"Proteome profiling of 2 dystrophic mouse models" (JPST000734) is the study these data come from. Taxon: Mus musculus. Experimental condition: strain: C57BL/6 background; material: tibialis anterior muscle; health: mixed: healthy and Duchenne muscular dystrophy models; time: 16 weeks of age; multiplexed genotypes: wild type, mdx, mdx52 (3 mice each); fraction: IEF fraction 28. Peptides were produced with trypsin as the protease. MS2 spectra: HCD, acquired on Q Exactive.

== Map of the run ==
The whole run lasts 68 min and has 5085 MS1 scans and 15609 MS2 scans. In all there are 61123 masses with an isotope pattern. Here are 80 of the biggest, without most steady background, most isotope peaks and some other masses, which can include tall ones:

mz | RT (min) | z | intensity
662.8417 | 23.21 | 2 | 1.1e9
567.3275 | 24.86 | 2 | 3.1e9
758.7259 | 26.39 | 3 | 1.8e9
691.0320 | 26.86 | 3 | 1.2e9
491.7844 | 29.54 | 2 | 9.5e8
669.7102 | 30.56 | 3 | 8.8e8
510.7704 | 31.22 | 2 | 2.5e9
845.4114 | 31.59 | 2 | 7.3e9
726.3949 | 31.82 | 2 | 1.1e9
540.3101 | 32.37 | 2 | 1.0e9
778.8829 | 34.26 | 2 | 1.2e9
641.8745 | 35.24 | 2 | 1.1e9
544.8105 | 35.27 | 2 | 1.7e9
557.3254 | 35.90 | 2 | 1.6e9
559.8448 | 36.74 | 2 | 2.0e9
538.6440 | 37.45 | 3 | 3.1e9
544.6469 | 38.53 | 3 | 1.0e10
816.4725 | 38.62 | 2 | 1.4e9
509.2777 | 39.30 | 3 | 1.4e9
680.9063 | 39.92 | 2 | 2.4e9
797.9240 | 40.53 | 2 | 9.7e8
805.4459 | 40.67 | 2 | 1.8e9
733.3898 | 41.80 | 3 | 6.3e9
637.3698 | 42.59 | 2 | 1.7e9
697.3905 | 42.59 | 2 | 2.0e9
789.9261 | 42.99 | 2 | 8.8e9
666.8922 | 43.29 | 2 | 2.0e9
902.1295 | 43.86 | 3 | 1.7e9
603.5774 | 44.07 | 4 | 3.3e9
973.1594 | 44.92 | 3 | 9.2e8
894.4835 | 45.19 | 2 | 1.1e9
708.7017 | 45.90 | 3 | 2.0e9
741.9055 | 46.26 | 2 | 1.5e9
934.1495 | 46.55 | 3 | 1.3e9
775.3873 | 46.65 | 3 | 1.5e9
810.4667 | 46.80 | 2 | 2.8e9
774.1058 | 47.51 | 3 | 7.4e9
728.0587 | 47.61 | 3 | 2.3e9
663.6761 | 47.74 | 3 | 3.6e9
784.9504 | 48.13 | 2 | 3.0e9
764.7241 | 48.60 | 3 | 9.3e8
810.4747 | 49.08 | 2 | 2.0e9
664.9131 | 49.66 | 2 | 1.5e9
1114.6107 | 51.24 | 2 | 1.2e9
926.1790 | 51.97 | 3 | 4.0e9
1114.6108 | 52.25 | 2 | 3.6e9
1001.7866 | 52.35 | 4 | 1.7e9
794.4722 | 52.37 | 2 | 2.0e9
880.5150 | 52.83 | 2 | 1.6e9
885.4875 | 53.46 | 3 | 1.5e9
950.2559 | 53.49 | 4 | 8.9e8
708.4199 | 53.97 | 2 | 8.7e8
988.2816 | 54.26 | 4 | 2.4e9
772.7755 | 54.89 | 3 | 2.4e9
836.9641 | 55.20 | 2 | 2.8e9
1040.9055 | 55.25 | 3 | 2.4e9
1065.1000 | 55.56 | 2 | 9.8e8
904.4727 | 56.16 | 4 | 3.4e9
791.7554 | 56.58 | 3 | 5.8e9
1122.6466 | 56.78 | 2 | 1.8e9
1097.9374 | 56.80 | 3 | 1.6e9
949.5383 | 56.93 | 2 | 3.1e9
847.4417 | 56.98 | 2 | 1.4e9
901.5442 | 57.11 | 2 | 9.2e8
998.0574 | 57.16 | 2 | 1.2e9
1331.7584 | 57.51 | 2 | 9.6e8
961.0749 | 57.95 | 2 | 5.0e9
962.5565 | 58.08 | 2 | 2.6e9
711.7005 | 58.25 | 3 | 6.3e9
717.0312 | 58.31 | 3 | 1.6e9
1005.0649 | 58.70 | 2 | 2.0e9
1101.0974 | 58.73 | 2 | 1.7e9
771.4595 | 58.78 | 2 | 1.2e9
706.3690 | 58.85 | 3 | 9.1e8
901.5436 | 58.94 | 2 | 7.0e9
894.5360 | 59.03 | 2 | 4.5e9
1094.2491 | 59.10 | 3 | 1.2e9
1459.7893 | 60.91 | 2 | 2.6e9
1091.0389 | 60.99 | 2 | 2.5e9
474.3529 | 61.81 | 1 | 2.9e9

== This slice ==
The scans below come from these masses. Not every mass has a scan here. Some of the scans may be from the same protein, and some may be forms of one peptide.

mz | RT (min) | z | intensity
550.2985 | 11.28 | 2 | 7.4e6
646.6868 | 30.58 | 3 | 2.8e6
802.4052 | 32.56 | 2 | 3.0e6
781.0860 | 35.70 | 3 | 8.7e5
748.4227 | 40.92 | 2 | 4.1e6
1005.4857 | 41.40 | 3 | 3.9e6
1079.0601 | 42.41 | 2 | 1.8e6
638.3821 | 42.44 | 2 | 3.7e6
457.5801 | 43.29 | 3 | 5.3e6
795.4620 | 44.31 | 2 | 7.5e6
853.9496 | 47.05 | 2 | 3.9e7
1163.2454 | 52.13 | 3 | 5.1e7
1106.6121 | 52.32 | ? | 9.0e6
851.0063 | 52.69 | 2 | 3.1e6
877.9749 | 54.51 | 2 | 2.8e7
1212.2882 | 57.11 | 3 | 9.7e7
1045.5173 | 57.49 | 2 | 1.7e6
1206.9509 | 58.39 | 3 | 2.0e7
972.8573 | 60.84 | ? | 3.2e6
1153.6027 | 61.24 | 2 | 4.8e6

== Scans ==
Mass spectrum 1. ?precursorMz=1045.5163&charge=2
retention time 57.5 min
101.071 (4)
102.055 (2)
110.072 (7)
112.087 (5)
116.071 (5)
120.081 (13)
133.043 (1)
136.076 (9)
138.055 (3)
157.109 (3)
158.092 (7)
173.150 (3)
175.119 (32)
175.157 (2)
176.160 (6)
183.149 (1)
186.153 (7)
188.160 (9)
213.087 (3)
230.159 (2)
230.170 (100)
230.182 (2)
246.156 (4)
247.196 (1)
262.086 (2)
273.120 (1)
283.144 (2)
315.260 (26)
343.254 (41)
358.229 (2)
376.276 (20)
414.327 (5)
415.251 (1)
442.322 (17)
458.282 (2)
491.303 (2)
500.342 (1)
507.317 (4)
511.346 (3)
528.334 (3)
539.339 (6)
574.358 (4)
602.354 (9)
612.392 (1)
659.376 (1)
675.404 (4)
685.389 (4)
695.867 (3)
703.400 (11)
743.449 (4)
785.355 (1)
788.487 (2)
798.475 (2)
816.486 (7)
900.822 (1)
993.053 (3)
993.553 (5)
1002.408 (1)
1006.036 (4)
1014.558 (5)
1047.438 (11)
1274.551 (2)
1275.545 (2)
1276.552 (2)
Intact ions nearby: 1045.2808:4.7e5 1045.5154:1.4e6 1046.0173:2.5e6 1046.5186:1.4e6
Ranking:
  [+229.1629]-LVC[+57.0215]TILDTC[+57.0215]GQYFDR (99%)
Protein: Regulator of nonsense transcripts 2 (Upf2, A2AT37)
Marked peaks: 101.071 (imm Q); 112.087 (imm R-NH3); 120.081 (imm F); 133.043 (imm C(cam)); 136.076 (imm Y); 157.109 (y1-H2O); 158.092 (y1-NH3); 175.119 (y1); 230.170 (cleaved tag); 262.086 (internal C[+57.0215]T); 273.120 (y2-NH3); 315.260 (a1); 343.254 (b1); 414.327 (a2); 442.322 (b2); 574.358 (a3); 602.354 (b3); 675.404 (a4); 685.389 (b4-H2O); 703.400 (b4); 785.355 (y6); 788.487 (a5); 798.475 (b5-H2O); 816.486 (b5); 1274.551 (y10); 1275.545 (y10 iso1); 1276.552 (y10 iso2)

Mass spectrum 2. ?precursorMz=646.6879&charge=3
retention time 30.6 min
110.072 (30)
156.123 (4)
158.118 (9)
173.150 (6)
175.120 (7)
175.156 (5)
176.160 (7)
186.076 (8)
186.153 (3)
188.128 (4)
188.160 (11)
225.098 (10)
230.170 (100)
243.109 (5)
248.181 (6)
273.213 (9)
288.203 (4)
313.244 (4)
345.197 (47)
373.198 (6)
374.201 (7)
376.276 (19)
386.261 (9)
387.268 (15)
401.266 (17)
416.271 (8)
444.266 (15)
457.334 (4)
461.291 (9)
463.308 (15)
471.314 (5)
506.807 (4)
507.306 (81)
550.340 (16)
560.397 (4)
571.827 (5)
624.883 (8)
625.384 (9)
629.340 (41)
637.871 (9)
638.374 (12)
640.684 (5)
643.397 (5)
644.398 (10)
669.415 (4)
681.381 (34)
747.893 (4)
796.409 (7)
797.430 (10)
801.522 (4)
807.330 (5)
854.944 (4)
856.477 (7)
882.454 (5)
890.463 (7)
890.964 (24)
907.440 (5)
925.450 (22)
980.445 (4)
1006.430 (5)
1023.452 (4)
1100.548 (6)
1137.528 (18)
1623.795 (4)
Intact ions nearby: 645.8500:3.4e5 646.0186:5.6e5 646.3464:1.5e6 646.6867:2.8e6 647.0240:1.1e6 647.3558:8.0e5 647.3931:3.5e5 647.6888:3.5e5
Ranking:
  [+229.1629]-DVK[+229.1629]PDEDMSSK[+229.1629] (99%)
Protein: Sickle tail protein (Skt, A2AQ25)
Marked peaks: 230.170 (cleaved tag); 345.197 (b1); 376.276 (y1); 401.266 (b3 2+); 416.271 (a2); 444.266 (b2); 457.334 (internal VK[+229.1629]); 463.308 (y2); 507.306 (b5 2+); 550.340 (y3); 571.827 (b6 2+); 629.340 (b7 2+); 640.684 (prec-H2O 3+); 669.415 (internal VK[+229.1629]PD); 681.381 (y4); 747.893 (y9 2+); 796.409 (y5); 797.430 (y10 2+); 801.522 (b3); 907.440 (y6-H2O); 925.450 (y6); 1023.452 (y7-NH3); 1137.528 (y8)

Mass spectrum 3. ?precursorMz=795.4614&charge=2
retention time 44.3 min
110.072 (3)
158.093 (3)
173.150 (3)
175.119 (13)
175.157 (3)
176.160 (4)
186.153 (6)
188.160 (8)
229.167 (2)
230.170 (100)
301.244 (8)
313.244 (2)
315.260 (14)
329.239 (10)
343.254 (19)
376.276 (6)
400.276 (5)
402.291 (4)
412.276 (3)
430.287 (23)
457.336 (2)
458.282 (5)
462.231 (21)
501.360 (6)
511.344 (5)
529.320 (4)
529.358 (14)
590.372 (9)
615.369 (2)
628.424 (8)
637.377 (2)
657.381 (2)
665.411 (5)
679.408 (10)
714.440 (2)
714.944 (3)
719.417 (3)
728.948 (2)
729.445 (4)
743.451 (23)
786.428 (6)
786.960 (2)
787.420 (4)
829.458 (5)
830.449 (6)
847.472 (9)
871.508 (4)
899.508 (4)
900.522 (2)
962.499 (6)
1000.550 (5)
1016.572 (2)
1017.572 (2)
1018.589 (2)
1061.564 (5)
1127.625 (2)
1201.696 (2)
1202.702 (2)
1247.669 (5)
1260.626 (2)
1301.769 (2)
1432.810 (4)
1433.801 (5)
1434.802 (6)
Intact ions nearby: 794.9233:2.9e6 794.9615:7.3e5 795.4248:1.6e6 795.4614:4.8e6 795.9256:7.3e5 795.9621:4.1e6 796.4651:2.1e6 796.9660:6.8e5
Ranking:
  [+229.1629]-LSVVDQEK[+229.1629]VD (99%)
Protein: Beta-enolase (Eno3, P21550)
Marked peaks: 230.170 (cleaved tag); 315.260 (a1); 343.254 (b1); 402.291 (a2); 412.276 (b2-H2O); 430.287 (b2); 457.336 (internal K[+229.1629]V); 501.360 (a3); 511.344 (b3-H2O); 529.358 (b3); 590.372 (y3); 615.369 (internal QEK[+229.1629]); 628.424 (b4); 679.408 (b8 2+); 714.440 (internal QEK[+229.1629]V); 719.417 (y4); 728.948 (b9 2+); 729.445 (b9 2+ iso1); 743.451 (b5); 829.458 (y5-H2O); 830.449 (y5-NH3); 847.472 (y5); 871.508 (b6); 962.499 (y6); 1000.550 (b7); 1061.564 (y7); 1247.669 (y9)

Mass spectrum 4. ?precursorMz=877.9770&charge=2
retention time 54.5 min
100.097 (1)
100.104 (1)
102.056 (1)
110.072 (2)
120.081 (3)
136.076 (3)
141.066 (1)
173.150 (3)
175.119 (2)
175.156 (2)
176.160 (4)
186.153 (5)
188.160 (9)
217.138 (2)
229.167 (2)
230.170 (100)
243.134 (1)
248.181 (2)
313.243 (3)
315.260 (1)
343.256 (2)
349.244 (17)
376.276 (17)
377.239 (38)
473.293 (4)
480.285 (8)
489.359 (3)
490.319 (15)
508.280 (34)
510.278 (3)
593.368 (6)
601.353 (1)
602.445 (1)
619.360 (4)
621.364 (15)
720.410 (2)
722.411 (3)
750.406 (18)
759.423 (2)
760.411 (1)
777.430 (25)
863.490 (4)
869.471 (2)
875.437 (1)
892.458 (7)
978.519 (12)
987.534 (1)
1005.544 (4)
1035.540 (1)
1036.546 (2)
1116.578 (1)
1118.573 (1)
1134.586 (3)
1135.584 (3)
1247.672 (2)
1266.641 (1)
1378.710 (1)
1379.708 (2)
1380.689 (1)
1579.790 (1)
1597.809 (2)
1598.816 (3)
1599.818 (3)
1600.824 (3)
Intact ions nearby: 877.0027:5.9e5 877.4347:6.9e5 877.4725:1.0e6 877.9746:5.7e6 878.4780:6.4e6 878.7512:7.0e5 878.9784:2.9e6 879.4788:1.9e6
Ranking:
  [+229.1629]-FMIELDGTENK[+229.1629] (99%)
Protein: Beta-enolase (Eno3, P21550)
Marked peaks: 102.056 (imm E); 120.081 (imm F); 230.170 (cleaved tag); 243.134 (internal IE); 349.244 (a1); 376.276 (y1); 377.239 (b1); 473.293 (y2-NH3); 480.285 (a2); 490.319 (y2); 508.280 (b2); 593.368 (a3); 601.353 (y3-H2O); 619.360 (y3); 621.364 (b3); 720.410 (y4); 722.411 (a4); 750.406 (b4); 759.423 (y5-H2O); 760.411 (y5-NH3); 777.430 (y5); 863.490 (b5); 875.437 (y6-NH3); 892.458 (y6); 978.519 (b6); 987.534 (y7-H2O); 1005.544 (y7); 1035.540 (b7); 1116.578 (y8-H2O); 1118.573 (b8-H2O); 1134.586 (y8); 1135.584 (y8 iso1); 1247.672 (y9); 1378.710 (y10)

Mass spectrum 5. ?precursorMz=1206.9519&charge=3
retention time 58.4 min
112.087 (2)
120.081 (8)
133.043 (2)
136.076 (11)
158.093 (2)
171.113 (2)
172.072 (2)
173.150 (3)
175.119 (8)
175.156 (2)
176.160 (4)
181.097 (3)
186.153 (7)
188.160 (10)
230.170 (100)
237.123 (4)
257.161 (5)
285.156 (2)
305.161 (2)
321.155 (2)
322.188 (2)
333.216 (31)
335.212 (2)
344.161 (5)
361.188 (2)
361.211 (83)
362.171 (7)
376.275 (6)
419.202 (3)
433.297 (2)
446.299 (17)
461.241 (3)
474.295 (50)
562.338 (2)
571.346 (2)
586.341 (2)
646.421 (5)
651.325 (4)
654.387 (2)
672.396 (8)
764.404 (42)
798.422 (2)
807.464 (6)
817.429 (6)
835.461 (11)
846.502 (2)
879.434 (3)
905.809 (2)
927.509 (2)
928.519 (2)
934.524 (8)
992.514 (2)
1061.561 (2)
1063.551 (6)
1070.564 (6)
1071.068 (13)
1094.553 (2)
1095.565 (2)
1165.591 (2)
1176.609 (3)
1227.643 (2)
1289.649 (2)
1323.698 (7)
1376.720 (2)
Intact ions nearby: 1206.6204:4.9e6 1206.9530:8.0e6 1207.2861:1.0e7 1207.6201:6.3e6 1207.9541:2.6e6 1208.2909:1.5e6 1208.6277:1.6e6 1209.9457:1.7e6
Ranking:
  [+229.1629]-MLPTYVC[+57.0215]ATPDGTEK[+229.1629]GDFLALDLGGTNFR with an M+1 precursor (99%)
Protein: Hexokinase-2 (Hk2, O08528)
Marked peaks: 112.087 (imm R-NH3); 120.081 (imm F); 133.043 (imm C(cam)); 136.076 (imm Y); 158.093 (y1-NH3); 171.113 (internal LG); 175.119 (y1); 230.170 (cleaved tag); 305.161 (y2-NH3); 322.188 (y2); 333.216 (a1); 344.161 (internal PTY-H2O); 361.211 (b1); 362.171 (internal PTY); 419.202 (y3-NH3); 446.299 (a2); 461.241 (internal PTYV); 474.295 (b2); 571.346 (b3); 651.325 (y6); 654.387 (b4-H2O); 672.396 (b4); 764.404 (y7); 807.464 (a5); 835.461 (b5); 879.434 (y8); 934.524 (b6); 992.514 (y9); 1061.561 (y18-H2O 2+); 1063.551 (y10); 1070.564 (y18 2+); 1071.068 (y18 2+ iso1); 1094.553 (b7); 1095.565 (b7 iso1); 1165.591 (b8); 1176.609 (y20 2+); 1323.698 (y12)

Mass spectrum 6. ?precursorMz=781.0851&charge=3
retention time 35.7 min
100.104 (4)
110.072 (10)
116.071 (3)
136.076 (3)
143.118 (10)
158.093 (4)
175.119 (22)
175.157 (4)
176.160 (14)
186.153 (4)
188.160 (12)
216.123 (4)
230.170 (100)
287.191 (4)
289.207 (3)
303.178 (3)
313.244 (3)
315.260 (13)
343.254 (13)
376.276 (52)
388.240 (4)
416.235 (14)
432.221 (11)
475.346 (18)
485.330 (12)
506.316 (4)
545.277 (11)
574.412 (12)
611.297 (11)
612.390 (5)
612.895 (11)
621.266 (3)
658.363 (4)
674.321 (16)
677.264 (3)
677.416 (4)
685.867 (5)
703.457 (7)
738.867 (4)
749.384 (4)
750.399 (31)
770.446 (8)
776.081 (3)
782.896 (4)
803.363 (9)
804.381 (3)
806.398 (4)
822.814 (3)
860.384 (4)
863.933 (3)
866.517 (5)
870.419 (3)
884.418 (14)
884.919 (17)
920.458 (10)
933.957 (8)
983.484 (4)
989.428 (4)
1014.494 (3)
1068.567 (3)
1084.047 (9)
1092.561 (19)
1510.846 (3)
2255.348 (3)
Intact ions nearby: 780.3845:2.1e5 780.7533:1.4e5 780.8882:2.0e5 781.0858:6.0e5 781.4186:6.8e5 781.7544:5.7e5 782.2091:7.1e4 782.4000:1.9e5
Ranking:
  [+229.1629]-GEEEEGEEK[+229.1629]YEVVK[+229.1629] (99%)
Protein: Zinc finger protein 771 (Znf771, Q8BJ90)
Marked peaks: 136.076 (imm Y); 230.170 (cleaved tag); 287.191 (b1); 376.276 (y1); 388.240 (a2); 416.235 (b2); 475.346 (y2); 545.277 (b3); 574.412 (y3); 612.390 (y6 2+); 674.321 (b4); 703.457 (y4); 803.363 (b5); 860.384 (b6); 866.517 (y5); 884.418 (b11 2+); 884.919 (b11 2+ iso1); 933.957 (b12 2+); 983.484 (b13 2+); 989.428 (b7)

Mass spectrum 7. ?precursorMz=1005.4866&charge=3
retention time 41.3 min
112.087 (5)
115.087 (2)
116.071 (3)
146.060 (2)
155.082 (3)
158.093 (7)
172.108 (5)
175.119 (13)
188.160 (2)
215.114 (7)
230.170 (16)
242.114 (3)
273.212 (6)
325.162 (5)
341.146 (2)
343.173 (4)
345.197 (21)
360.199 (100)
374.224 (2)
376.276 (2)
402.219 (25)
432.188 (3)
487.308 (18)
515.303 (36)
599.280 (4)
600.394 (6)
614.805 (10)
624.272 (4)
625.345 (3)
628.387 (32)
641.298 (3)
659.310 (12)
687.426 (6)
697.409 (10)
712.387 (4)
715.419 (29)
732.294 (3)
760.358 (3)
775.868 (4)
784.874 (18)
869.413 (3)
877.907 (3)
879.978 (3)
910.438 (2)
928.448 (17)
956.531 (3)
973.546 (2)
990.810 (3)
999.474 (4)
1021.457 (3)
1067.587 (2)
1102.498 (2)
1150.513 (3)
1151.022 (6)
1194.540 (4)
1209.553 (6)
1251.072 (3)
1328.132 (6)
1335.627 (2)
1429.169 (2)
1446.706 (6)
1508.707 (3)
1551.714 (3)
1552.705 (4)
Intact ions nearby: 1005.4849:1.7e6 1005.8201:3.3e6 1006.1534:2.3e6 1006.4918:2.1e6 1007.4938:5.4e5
Ranking:
  [+229.1629]-DGLLSPGSW[+3.9949]NGEPGGEGSRPATPSDGAGR (85%)
Protein: Junctophilin-2 (Jph2, Q9ET78)
Marked peaks: 112.087 (imm R-NH3); 155.082 (internal PG); 158.093 (y1-NH3); 175.119 (y1); 215.114 (y2-NH3); 230.170 (cleaved tag); 242.114 (internal SPG); 341.146 (internal GEPG); 343.173 (y4-NH3); 345.197 (b1); 360.199 (y4); 374.224 (a2); 402.219 (b2); 432.188 (internal PGSW[+3.9949]); 487.308 (a3); 515.303 (b3); 600.394 (a4); 614.805 (y13 2+); 628.387 (b4); 641.298 (y7-H2O); 659.310 (y7); 687.426 (a5); 697.409 (b5-H2O); 715.419 (b5); 760.358 (y8); 775.868 (y17-H2O 2+); 784.874 (y17 2+); 877.907 (y19 2+); 910.438 (y10-H2O); 928.448 (y10); 956.531 (b8); 999.474 (prec-H2O 3+); 1021.457 (y21-NH3 2+); 1150.513 (y24 2+); 1151.022 (y24 2+ iso1); 1328.132 (b25 2+); 1335.627 (y28 2+); 1446.706 (b12); 1551.714 (y17-NH3); 1552.705 (y17-NH3 iso1)

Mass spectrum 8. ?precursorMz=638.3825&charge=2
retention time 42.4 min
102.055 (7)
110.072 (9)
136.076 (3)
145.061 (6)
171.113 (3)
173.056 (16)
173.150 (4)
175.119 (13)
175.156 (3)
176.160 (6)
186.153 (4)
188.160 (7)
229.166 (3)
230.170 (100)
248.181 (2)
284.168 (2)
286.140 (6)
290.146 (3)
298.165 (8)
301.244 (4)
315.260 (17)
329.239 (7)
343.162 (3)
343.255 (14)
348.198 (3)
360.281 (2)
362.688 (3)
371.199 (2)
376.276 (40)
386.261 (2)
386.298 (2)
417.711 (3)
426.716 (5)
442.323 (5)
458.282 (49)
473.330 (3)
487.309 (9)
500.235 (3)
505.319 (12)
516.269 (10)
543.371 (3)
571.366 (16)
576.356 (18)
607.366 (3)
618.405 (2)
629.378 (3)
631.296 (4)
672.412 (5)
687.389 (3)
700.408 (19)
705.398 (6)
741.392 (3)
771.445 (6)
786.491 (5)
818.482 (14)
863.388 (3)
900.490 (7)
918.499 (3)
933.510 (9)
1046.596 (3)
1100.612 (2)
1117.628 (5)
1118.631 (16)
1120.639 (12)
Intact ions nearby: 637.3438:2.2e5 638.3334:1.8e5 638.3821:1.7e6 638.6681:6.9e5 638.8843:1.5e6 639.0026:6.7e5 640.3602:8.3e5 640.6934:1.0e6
Ranking:
  [+229.1629]-IDLEAEK[+229.1629] (99%)
Protein: NHL repeat-containing protein 2 (Nhlrc2, Q8BZW8)
Marked peaks: 102.055 (imm E); 230.170 (cleaved tag); 315.260 (a1); 343.255 (b1); 376.276 (y1); 458.282 (b2); 487.309 (y2-H2O); 505.319 (y2); 543.371 (a3); 571.366 (b3); 576.356 (y3); 629.378 (prec-H2O 2+); 672.412 (a4); 687.389 (y4-H2O); 700.408 (b4); 705.398 (y4); 771.445 (b5); 818.482 (y5); 900.490 (b6); 933.510 (y6)

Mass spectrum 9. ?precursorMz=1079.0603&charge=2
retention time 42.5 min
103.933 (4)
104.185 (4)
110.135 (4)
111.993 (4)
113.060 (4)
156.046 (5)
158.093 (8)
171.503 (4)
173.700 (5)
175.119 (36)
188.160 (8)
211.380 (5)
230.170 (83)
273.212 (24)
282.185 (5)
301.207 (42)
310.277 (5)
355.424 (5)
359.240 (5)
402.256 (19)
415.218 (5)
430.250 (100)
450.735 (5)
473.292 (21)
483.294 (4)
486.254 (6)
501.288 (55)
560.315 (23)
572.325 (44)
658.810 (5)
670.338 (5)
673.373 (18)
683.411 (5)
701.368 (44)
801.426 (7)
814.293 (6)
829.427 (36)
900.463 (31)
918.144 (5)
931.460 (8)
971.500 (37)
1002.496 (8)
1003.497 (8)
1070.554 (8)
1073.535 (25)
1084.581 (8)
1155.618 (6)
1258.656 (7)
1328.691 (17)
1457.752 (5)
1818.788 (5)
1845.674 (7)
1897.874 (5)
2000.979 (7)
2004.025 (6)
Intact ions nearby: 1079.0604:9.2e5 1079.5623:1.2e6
Ranking:
  [+229.1629]-AEAAEQAALAANQESNIAR (99%)
Protein: Junctophilin-2 (Jph2, Q9ET78)
Marked peaks: 158.093 (y1-NH3); 175.119 (y1); 230.170 (cleaved tag); 273.212 (a1); 301.207 (b1); 359.240 (y3); 402.256 (a2); 430.250 (b2); 501.288 (b3); 560.315 (y5); 572.325 (b4); 673.373 (a5); 701.368 (b5); 801.426 (a6); 829.427 (b6); 900.463 (b7); 931.460 (y8); 971.500 (b8); 1002.496 (y9); 1003.497 (y9 iso1); 1070.554 (prec-NH3 2+); 1073.535 (y10); 1084.581 (b9); 1155.618 (b10); 1328.691 (y13)

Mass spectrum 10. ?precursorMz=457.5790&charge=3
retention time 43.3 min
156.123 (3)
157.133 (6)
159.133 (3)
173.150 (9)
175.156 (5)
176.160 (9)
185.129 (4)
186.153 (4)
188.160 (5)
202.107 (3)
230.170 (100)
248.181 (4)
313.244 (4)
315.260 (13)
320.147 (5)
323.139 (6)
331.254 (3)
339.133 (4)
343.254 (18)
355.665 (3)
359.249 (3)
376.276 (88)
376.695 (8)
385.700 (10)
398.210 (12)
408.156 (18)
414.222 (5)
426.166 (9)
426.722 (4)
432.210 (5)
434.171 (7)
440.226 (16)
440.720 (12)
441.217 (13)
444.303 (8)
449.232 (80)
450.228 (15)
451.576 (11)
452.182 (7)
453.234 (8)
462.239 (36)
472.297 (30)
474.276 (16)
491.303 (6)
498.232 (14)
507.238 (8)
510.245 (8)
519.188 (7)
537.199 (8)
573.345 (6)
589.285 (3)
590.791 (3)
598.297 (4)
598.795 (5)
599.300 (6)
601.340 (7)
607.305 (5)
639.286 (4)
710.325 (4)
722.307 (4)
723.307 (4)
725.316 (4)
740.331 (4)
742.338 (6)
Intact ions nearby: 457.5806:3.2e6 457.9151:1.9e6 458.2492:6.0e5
Ranking:
  [+229.1629]-IEEALGDK[+229.1629] with a calcium ion in place of two protons (+37.947 Da) (unlocalised) (90%)
Protein: Beta-enolase (Eno3, P21550)
Marked peaks: 230.170 (cleaved tag); 315.260 (a1); 343.254 (b1); 359.249 (y1-NH3); 376.276 (y1); 441.217 (y6-H2O 2+); 444.303 (a2); 451.576 (prec-H2O 3+); 472.297 (b2); 474.276 (y2-NH3); 491.303 (y2); 639.286 (b3); 710.325 (b4)

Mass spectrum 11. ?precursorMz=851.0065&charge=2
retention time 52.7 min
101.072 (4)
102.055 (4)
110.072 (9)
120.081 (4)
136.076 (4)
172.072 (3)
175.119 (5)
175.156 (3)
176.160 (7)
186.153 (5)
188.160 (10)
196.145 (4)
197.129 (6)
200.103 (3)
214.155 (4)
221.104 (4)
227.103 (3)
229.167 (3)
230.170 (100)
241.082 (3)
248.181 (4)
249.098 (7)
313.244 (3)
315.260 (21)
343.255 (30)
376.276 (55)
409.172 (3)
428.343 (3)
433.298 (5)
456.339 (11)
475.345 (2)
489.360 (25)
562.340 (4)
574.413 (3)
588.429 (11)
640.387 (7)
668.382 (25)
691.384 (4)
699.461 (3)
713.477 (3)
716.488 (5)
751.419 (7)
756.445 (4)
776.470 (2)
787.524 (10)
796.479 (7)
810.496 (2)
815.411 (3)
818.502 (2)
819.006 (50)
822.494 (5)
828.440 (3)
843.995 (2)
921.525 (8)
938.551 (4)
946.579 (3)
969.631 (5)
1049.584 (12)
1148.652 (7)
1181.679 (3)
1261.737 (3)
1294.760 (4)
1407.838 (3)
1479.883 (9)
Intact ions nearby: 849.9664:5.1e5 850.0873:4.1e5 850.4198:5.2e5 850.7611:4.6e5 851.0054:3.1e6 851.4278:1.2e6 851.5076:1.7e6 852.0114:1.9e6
Ranking:
  [+229.1629]-LID[-18.0106]DM[+15.9949]VAQVLK[+229.1629] (85%)
  [+229.1629]-LIDD[-18.0106]M[+15.9949]VAQVLK[+229.1629] (5%)
Same sequence; the site is what is uncertain.
Protein: Isocitrate dehydrogenase [NADP], mitochondrial (Idh2, P54071)
Marked peaks (top candidate): 101.072 (imm Q); 230.170 (cleaved tag); 315.260 (a1); 343.255 (b1); 376.276 (y1); 428.343 (a2); 456.339 (b2); 489.360 (y2); 588.429 (y3); 640.387 (a4); 668.382 (b4); 699.461 (y4-NH3); 716.488 (y4); 751.419 (b5-CH4SO); 787.524 (y5); 815.411 (b5); 819.006 (prec-CH4SO 2+); 921.525 (b7-CH4SO); 969.631 (y7-CH4SO); 1049.584 (b8-CH4SO); 1148.652 (y8); 1181.679 (y9-CH4SO); 1261.737 (b10-CH4SO); 1294.760 (y10-CH4SO)

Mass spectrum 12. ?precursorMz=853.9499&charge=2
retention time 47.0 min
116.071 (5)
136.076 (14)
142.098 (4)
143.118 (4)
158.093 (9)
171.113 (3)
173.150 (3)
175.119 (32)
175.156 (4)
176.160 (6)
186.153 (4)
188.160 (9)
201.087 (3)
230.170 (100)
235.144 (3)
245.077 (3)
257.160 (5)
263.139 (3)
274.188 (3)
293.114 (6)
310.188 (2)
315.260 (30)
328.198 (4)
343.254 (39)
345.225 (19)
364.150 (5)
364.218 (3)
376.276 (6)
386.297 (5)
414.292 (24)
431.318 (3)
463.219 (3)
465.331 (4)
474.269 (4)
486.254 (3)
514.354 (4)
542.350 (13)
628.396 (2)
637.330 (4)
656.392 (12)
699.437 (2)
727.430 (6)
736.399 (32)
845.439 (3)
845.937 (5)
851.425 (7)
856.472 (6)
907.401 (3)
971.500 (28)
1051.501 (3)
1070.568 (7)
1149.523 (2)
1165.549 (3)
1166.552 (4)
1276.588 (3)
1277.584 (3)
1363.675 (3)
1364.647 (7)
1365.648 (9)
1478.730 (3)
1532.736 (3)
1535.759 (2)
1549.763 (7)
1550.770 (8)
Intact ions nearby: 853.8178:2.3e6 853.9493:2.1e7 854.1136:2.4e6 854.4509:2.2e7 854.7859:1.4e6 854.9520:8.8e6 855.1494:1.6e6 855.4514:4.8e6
Ranking:
  [+229.1629]-LAQNAEDVYEAVR (99%)
Protein: Serine protease HTRA2, mitochondrial (Htra2, Q9JIY5)
Marked peaks: 136.076 (imm Y); 143.118 (internal AV-CO); 158.093 (y1-NH3); 171.113 (internal AV); 175.119 (y1); 201.087 (internal AE); 230.170 (cleaved tag); 235.144 (internal VY-CO); 245.077 (internal ED); 257.160 (y2-NH3); 263.139 (internal VY); 274.188 (y2); 293.114 (internal YE); 315.260 (a1); 328.198 (y3-NH3); 343.254 (b1); 345.225 (y3); 364.150 (internal YEA); 386.297 (a2); 414.292 (b2); 463.219 (internal VYEA); 474.269 (y4); 514.354 (a3); 542.350 (b3); 628.396 (a4); 637.330 (y5); 656.392 (b4); 699.437 (a5); 727.430 (b5); 736.399 (y6); 845.439 (prec-NH3 2+); 845.937 (prec-NH3 2+ iso1); 851.425 (y7); 856.472 (b6); 971.500 (b7); 1051.501 (y9); 1070.568 (b8); 1165.549 (y10); 1166.552 (y10 iso1); 1276.588 (y11-NH3); 1277.584 (y11-NH3 iso1); 1364.647 (y12); 1365.648 (y12 iso1)

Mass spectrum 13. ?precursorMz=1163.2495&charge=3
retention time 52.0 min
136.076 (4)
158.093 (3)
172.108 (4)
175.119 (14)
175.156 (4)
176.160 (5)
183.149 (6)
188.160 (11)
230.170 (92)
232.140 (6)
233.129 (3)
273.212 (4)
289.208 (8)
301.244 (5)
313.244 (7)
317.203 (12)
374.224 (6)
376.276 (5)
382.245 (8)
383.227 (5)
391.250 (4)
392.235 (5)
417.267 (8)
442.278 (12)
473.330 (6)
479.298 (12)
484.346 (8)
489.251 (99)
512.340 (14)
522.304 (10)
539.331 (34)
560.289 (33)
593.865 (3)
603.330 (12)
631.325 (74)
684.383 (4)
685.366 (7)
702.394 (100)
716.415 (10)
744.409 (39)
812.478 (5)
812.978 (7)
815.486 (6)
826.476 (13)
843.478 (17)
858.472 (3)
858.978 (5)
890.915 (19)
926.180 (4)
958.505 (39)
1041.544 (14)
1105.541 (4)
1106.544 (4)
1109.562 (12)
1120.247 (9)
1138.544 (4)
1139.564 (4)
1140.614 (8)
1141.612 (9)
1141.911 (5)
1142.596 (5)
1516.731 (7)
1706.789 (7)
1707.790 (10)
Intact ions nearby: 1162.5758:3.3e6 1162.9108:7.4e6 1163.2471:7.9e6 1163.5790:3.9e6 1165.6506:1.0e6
Ranking: unknown

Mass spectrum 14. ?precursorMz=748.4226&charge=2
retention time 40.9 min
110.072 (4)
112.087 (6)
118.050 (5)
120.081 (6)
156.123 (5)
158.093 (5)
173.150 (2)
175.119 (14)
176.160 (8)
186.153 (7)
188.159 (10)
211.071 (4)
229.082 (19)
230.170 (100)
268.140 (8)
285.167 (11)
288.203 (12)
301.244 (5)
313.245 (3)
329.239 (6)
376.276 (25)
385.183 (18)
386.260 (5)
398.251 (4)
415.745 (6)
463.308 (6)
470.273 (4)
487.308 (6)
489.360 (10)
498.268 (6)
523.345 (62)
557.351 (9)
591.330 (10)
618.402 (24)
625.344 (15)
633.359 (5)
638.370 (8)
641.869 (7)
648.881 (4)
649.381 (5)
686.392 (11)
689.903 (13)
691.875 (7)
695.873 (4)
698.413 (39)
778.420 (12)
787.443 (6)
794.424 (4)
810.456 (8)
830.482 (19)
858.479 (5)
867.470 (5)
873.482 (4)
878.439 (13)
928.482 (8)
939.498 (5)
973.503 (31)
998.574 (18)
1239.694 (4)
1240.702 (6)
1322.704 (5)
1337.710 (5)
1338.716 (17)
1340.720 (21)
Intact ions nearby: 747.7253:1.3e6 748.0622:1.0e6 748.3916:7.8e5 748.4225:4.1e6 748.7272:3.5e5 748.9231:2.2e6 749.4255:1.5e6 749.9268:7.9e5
Ranking:
  [+229.1629]-VK[+100.0160]ETADFK[+229.1629] (90%)
Protein: Filamin-A (Flna, Q8BTM8)
Marked peaks: 120.081 (imm F); 230.170 (cleaved tag); 301.244 (a1); 329.239 (b1); 376.276 (y1); 523.345 (y2); 557.351 (b2); 638.370 (y3); 686.392 (b3); 787.443 (b4); 810.456 (y5); 830.482 (a5); 858.479 (b5); 939.498 (y6); 973.503 (b6)

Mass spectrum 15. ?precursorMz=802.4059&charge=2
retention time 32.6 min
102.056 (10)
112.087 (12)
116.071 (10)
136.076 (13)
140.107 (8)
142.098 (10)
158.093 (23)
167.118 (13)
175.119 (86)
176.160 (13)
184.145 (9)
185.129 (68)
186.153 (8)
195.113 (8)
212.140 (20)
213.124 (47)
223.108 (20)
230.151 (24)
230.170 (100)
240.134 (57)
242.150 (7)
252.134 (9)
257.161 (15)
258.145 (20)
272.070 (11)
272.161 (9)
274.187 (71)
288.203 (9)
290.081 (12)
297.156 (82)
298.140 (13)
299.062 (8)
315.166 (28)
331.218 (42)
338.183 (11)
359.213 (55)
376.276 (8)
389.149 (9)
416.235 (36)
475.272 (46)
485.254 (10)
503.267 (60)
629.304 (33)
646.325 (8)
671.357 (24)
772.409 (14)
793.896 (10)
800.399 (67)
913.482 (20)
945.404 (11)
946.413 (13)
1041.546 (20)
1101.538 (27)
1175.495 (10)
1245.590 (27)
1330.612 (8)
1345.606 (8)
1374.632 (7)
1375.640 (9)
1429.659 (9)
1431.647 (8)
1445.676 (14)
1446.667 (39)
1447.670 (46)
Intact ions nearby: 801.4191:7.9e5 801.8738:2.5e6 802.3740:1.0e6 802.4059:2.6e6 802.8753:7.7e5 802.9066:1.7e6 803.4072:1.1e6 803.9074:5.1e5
Ranking:
  [+229.1629]-EGSPAELQC[+57.0215]EVR (99%)
Protein: MAM domain-containing glycosylphosphatidylinositol anchor protein 1 (Mdga1, Q0PMG2)
Marked peaks: 102.056 (imm E); 112.087 (imm R-NH3); 158.093 (y1-NH3); 175.119 (y1); 230.170 (cleaved tag); 242.150 (internal LQ); 257.161 (y2-NH3); 272.070 (internal C[+57.0215]E-H2O); 274.187 (y2); 290.081 (internal C[+57.0215]E); 298.140 (internal PAE); 331.218 (a1); 359.213 (b1); 389.149 (internal C[+57.0215]EV); 416.235 (b2); 475.272 (a3); 485.254 (b3-H2O); 503.267 (b3); 671.357 (b5); 772.409 (a6); 793.896 (prec-NH3 2+); 800.399 (b6); 913.482 (b7); 1041.546 (b8); 1101.538 (y9); 1245.590 (y11); 1330.612 (b10)

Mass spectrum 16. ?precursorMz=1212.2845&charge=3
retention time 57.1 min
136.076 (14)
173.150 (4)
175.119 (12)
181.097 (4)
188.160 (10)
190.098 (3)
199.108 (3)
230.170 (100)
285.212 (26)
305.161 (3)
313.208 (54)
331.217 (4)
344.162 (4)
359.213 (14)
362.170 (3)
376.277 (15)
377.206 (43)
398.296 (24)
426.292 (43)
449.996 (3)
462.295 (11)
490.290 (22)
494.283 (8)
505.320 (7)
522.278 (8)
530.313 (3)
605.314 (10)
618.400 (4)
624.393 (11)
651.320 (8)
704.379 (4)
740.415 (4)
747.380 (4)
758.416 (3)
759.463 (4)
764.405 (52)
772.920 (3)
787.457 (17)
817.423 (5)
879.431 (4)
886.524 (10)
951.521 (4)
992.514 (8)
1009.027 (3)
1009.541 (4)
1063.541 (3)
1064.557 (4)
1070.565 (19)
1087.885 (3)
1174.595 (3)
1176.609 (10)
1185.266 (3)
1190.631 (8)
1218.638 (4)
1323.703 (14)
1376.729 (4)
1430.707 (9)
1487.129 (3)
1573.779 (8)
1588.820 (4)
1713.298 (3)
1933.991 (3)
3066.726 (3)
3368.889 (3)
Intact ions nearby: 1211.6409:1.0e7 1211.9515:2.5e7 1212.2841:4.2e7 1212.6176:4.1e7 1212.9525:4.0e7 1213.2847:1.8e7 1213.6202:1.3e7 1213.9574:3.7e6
Ranking:
  [+229.1629]-M[+15.9949]LPTYVC[+57.0215]ATPDGTEK[+229.1629]GDFLALDLGGTNFR with an M+1 precursor (85%)
Protein: Hexokinase-2 (Hk2, O08528)
Marked peaks: 136.076 (imm Y); 175.119 (y1); 230.170 (cleaved tag); 305.161 (y2-NH3); 344.162 (internal PTY-H2O); 362.170 (internal PTY); 377.206 (b1); 426.292 (b2-CH4SO); 462.295 (a2); 490.290 (b2); 530.313 (internal K[+229.1629]GD); 624.393 (b4-CH4SO); 651.320 (y6); 747.380 (y7-NH3); 764.405 (y7); 787.457 (b5-CH4SO); 879.431 (y8); 886.524 (b6-CH4SO); 992.514 (y9); 1070.565 (y18 2+); 1176.609 (y20 2+); 1218.638 (b9-CH4SO); 1323.703 (y12)

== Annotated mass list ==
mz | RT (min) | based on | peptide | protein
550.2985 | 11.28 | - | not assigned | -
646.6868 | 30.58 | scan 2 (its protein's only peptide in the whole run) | [+229.1629]-DVK[+229.1629]PDEDMSSK[+229.1629] | Skt (rests on one peptide)
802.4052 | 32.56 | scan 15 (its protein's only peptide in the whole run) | [+229.1629]-EGSPAELQC[+57.0215]EVR | Mdga1 (rests on one peptide)
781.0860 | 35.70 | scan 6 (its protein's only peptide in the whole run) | [+229.1629]-GEEEEGEEK[+229.1629]YEVVK[+229.1629] | Znf771 (rests on one peptide)
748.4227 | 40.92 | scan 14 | [+229.1629]-VK[+100.0160]ETADFK[+229.1629] | Flna
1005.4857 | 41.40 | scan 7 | [+229.1629]-DGLLSPGSW[+3.9949]NGEPGGEGSRPATPSDGAGR | Jph2
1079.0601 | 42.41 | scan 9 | [+229.1629]-AEAAEQAALAANQESNIAR | Jph2
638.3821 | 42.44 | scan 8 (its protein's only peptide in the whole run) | [+229.1629]-IDLEAEK[+229.1629] | Nhlrc2 (rests on one peptide)
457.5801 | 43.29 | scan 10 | [+229.1629]-IEEALGDK[+229.1629] with a calcium ion in place of two protons (+37.947 Da); the site is not settled | Eno3
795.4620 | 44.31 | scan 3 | [+229.1629]-LSVVDQEK[+229.1629]VD | Eno3
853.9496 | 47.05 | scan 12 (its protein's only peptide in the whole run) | [+229.1629]-LAQNAEDVYEAVR | Htra2 (rests on one peptide)
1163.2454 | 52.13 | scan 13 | not assigned | -
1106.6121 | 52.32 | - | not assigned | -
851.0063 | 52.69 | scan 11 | [+229.1629]-LID[-18.0106]DM[+15.9949]VAQVLK[+229.1629] (site uncertain) | Idh2
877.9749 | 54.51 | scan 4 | [+229.1629]-FMIELDGTENK[+229.1629] | Eno3
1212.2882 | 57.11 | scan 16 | [+229.1629]-M[+15.9949]LPTYVC[+57.0215]ATPDGTEK[+229.1629]GDFLALDLGGTNFR with an M+1 precursor | Hk2
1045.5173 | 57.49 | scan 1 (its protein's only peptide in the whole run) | [+229.1629]-LVC[+57.0215]TILDTC[+57.0215]GQYFDR | Upf2 (rests on one peptide)
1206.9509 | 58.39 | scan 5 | [+229.1629]-MLPTYVC[+57.0215]ATPDGTEK[+229.1629]GDFLALDLGGTNFR with an M+1 precursor | Hk2
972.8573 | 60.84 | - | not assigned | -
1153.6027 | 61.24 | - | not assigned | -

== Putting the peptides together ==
- Scans 3, 4 and 10: 3 peptides of Beta-enolase (Eno3, P21550). These scans cover residues 82-91, 93-103 and 413-420 of its 434 residues.
- Scans 7 and 9: 2 peptides of Junctophilin-2 (Jph2, Q9ET78). These scans cover residues 392-410 and 497-525 of its 696 residues.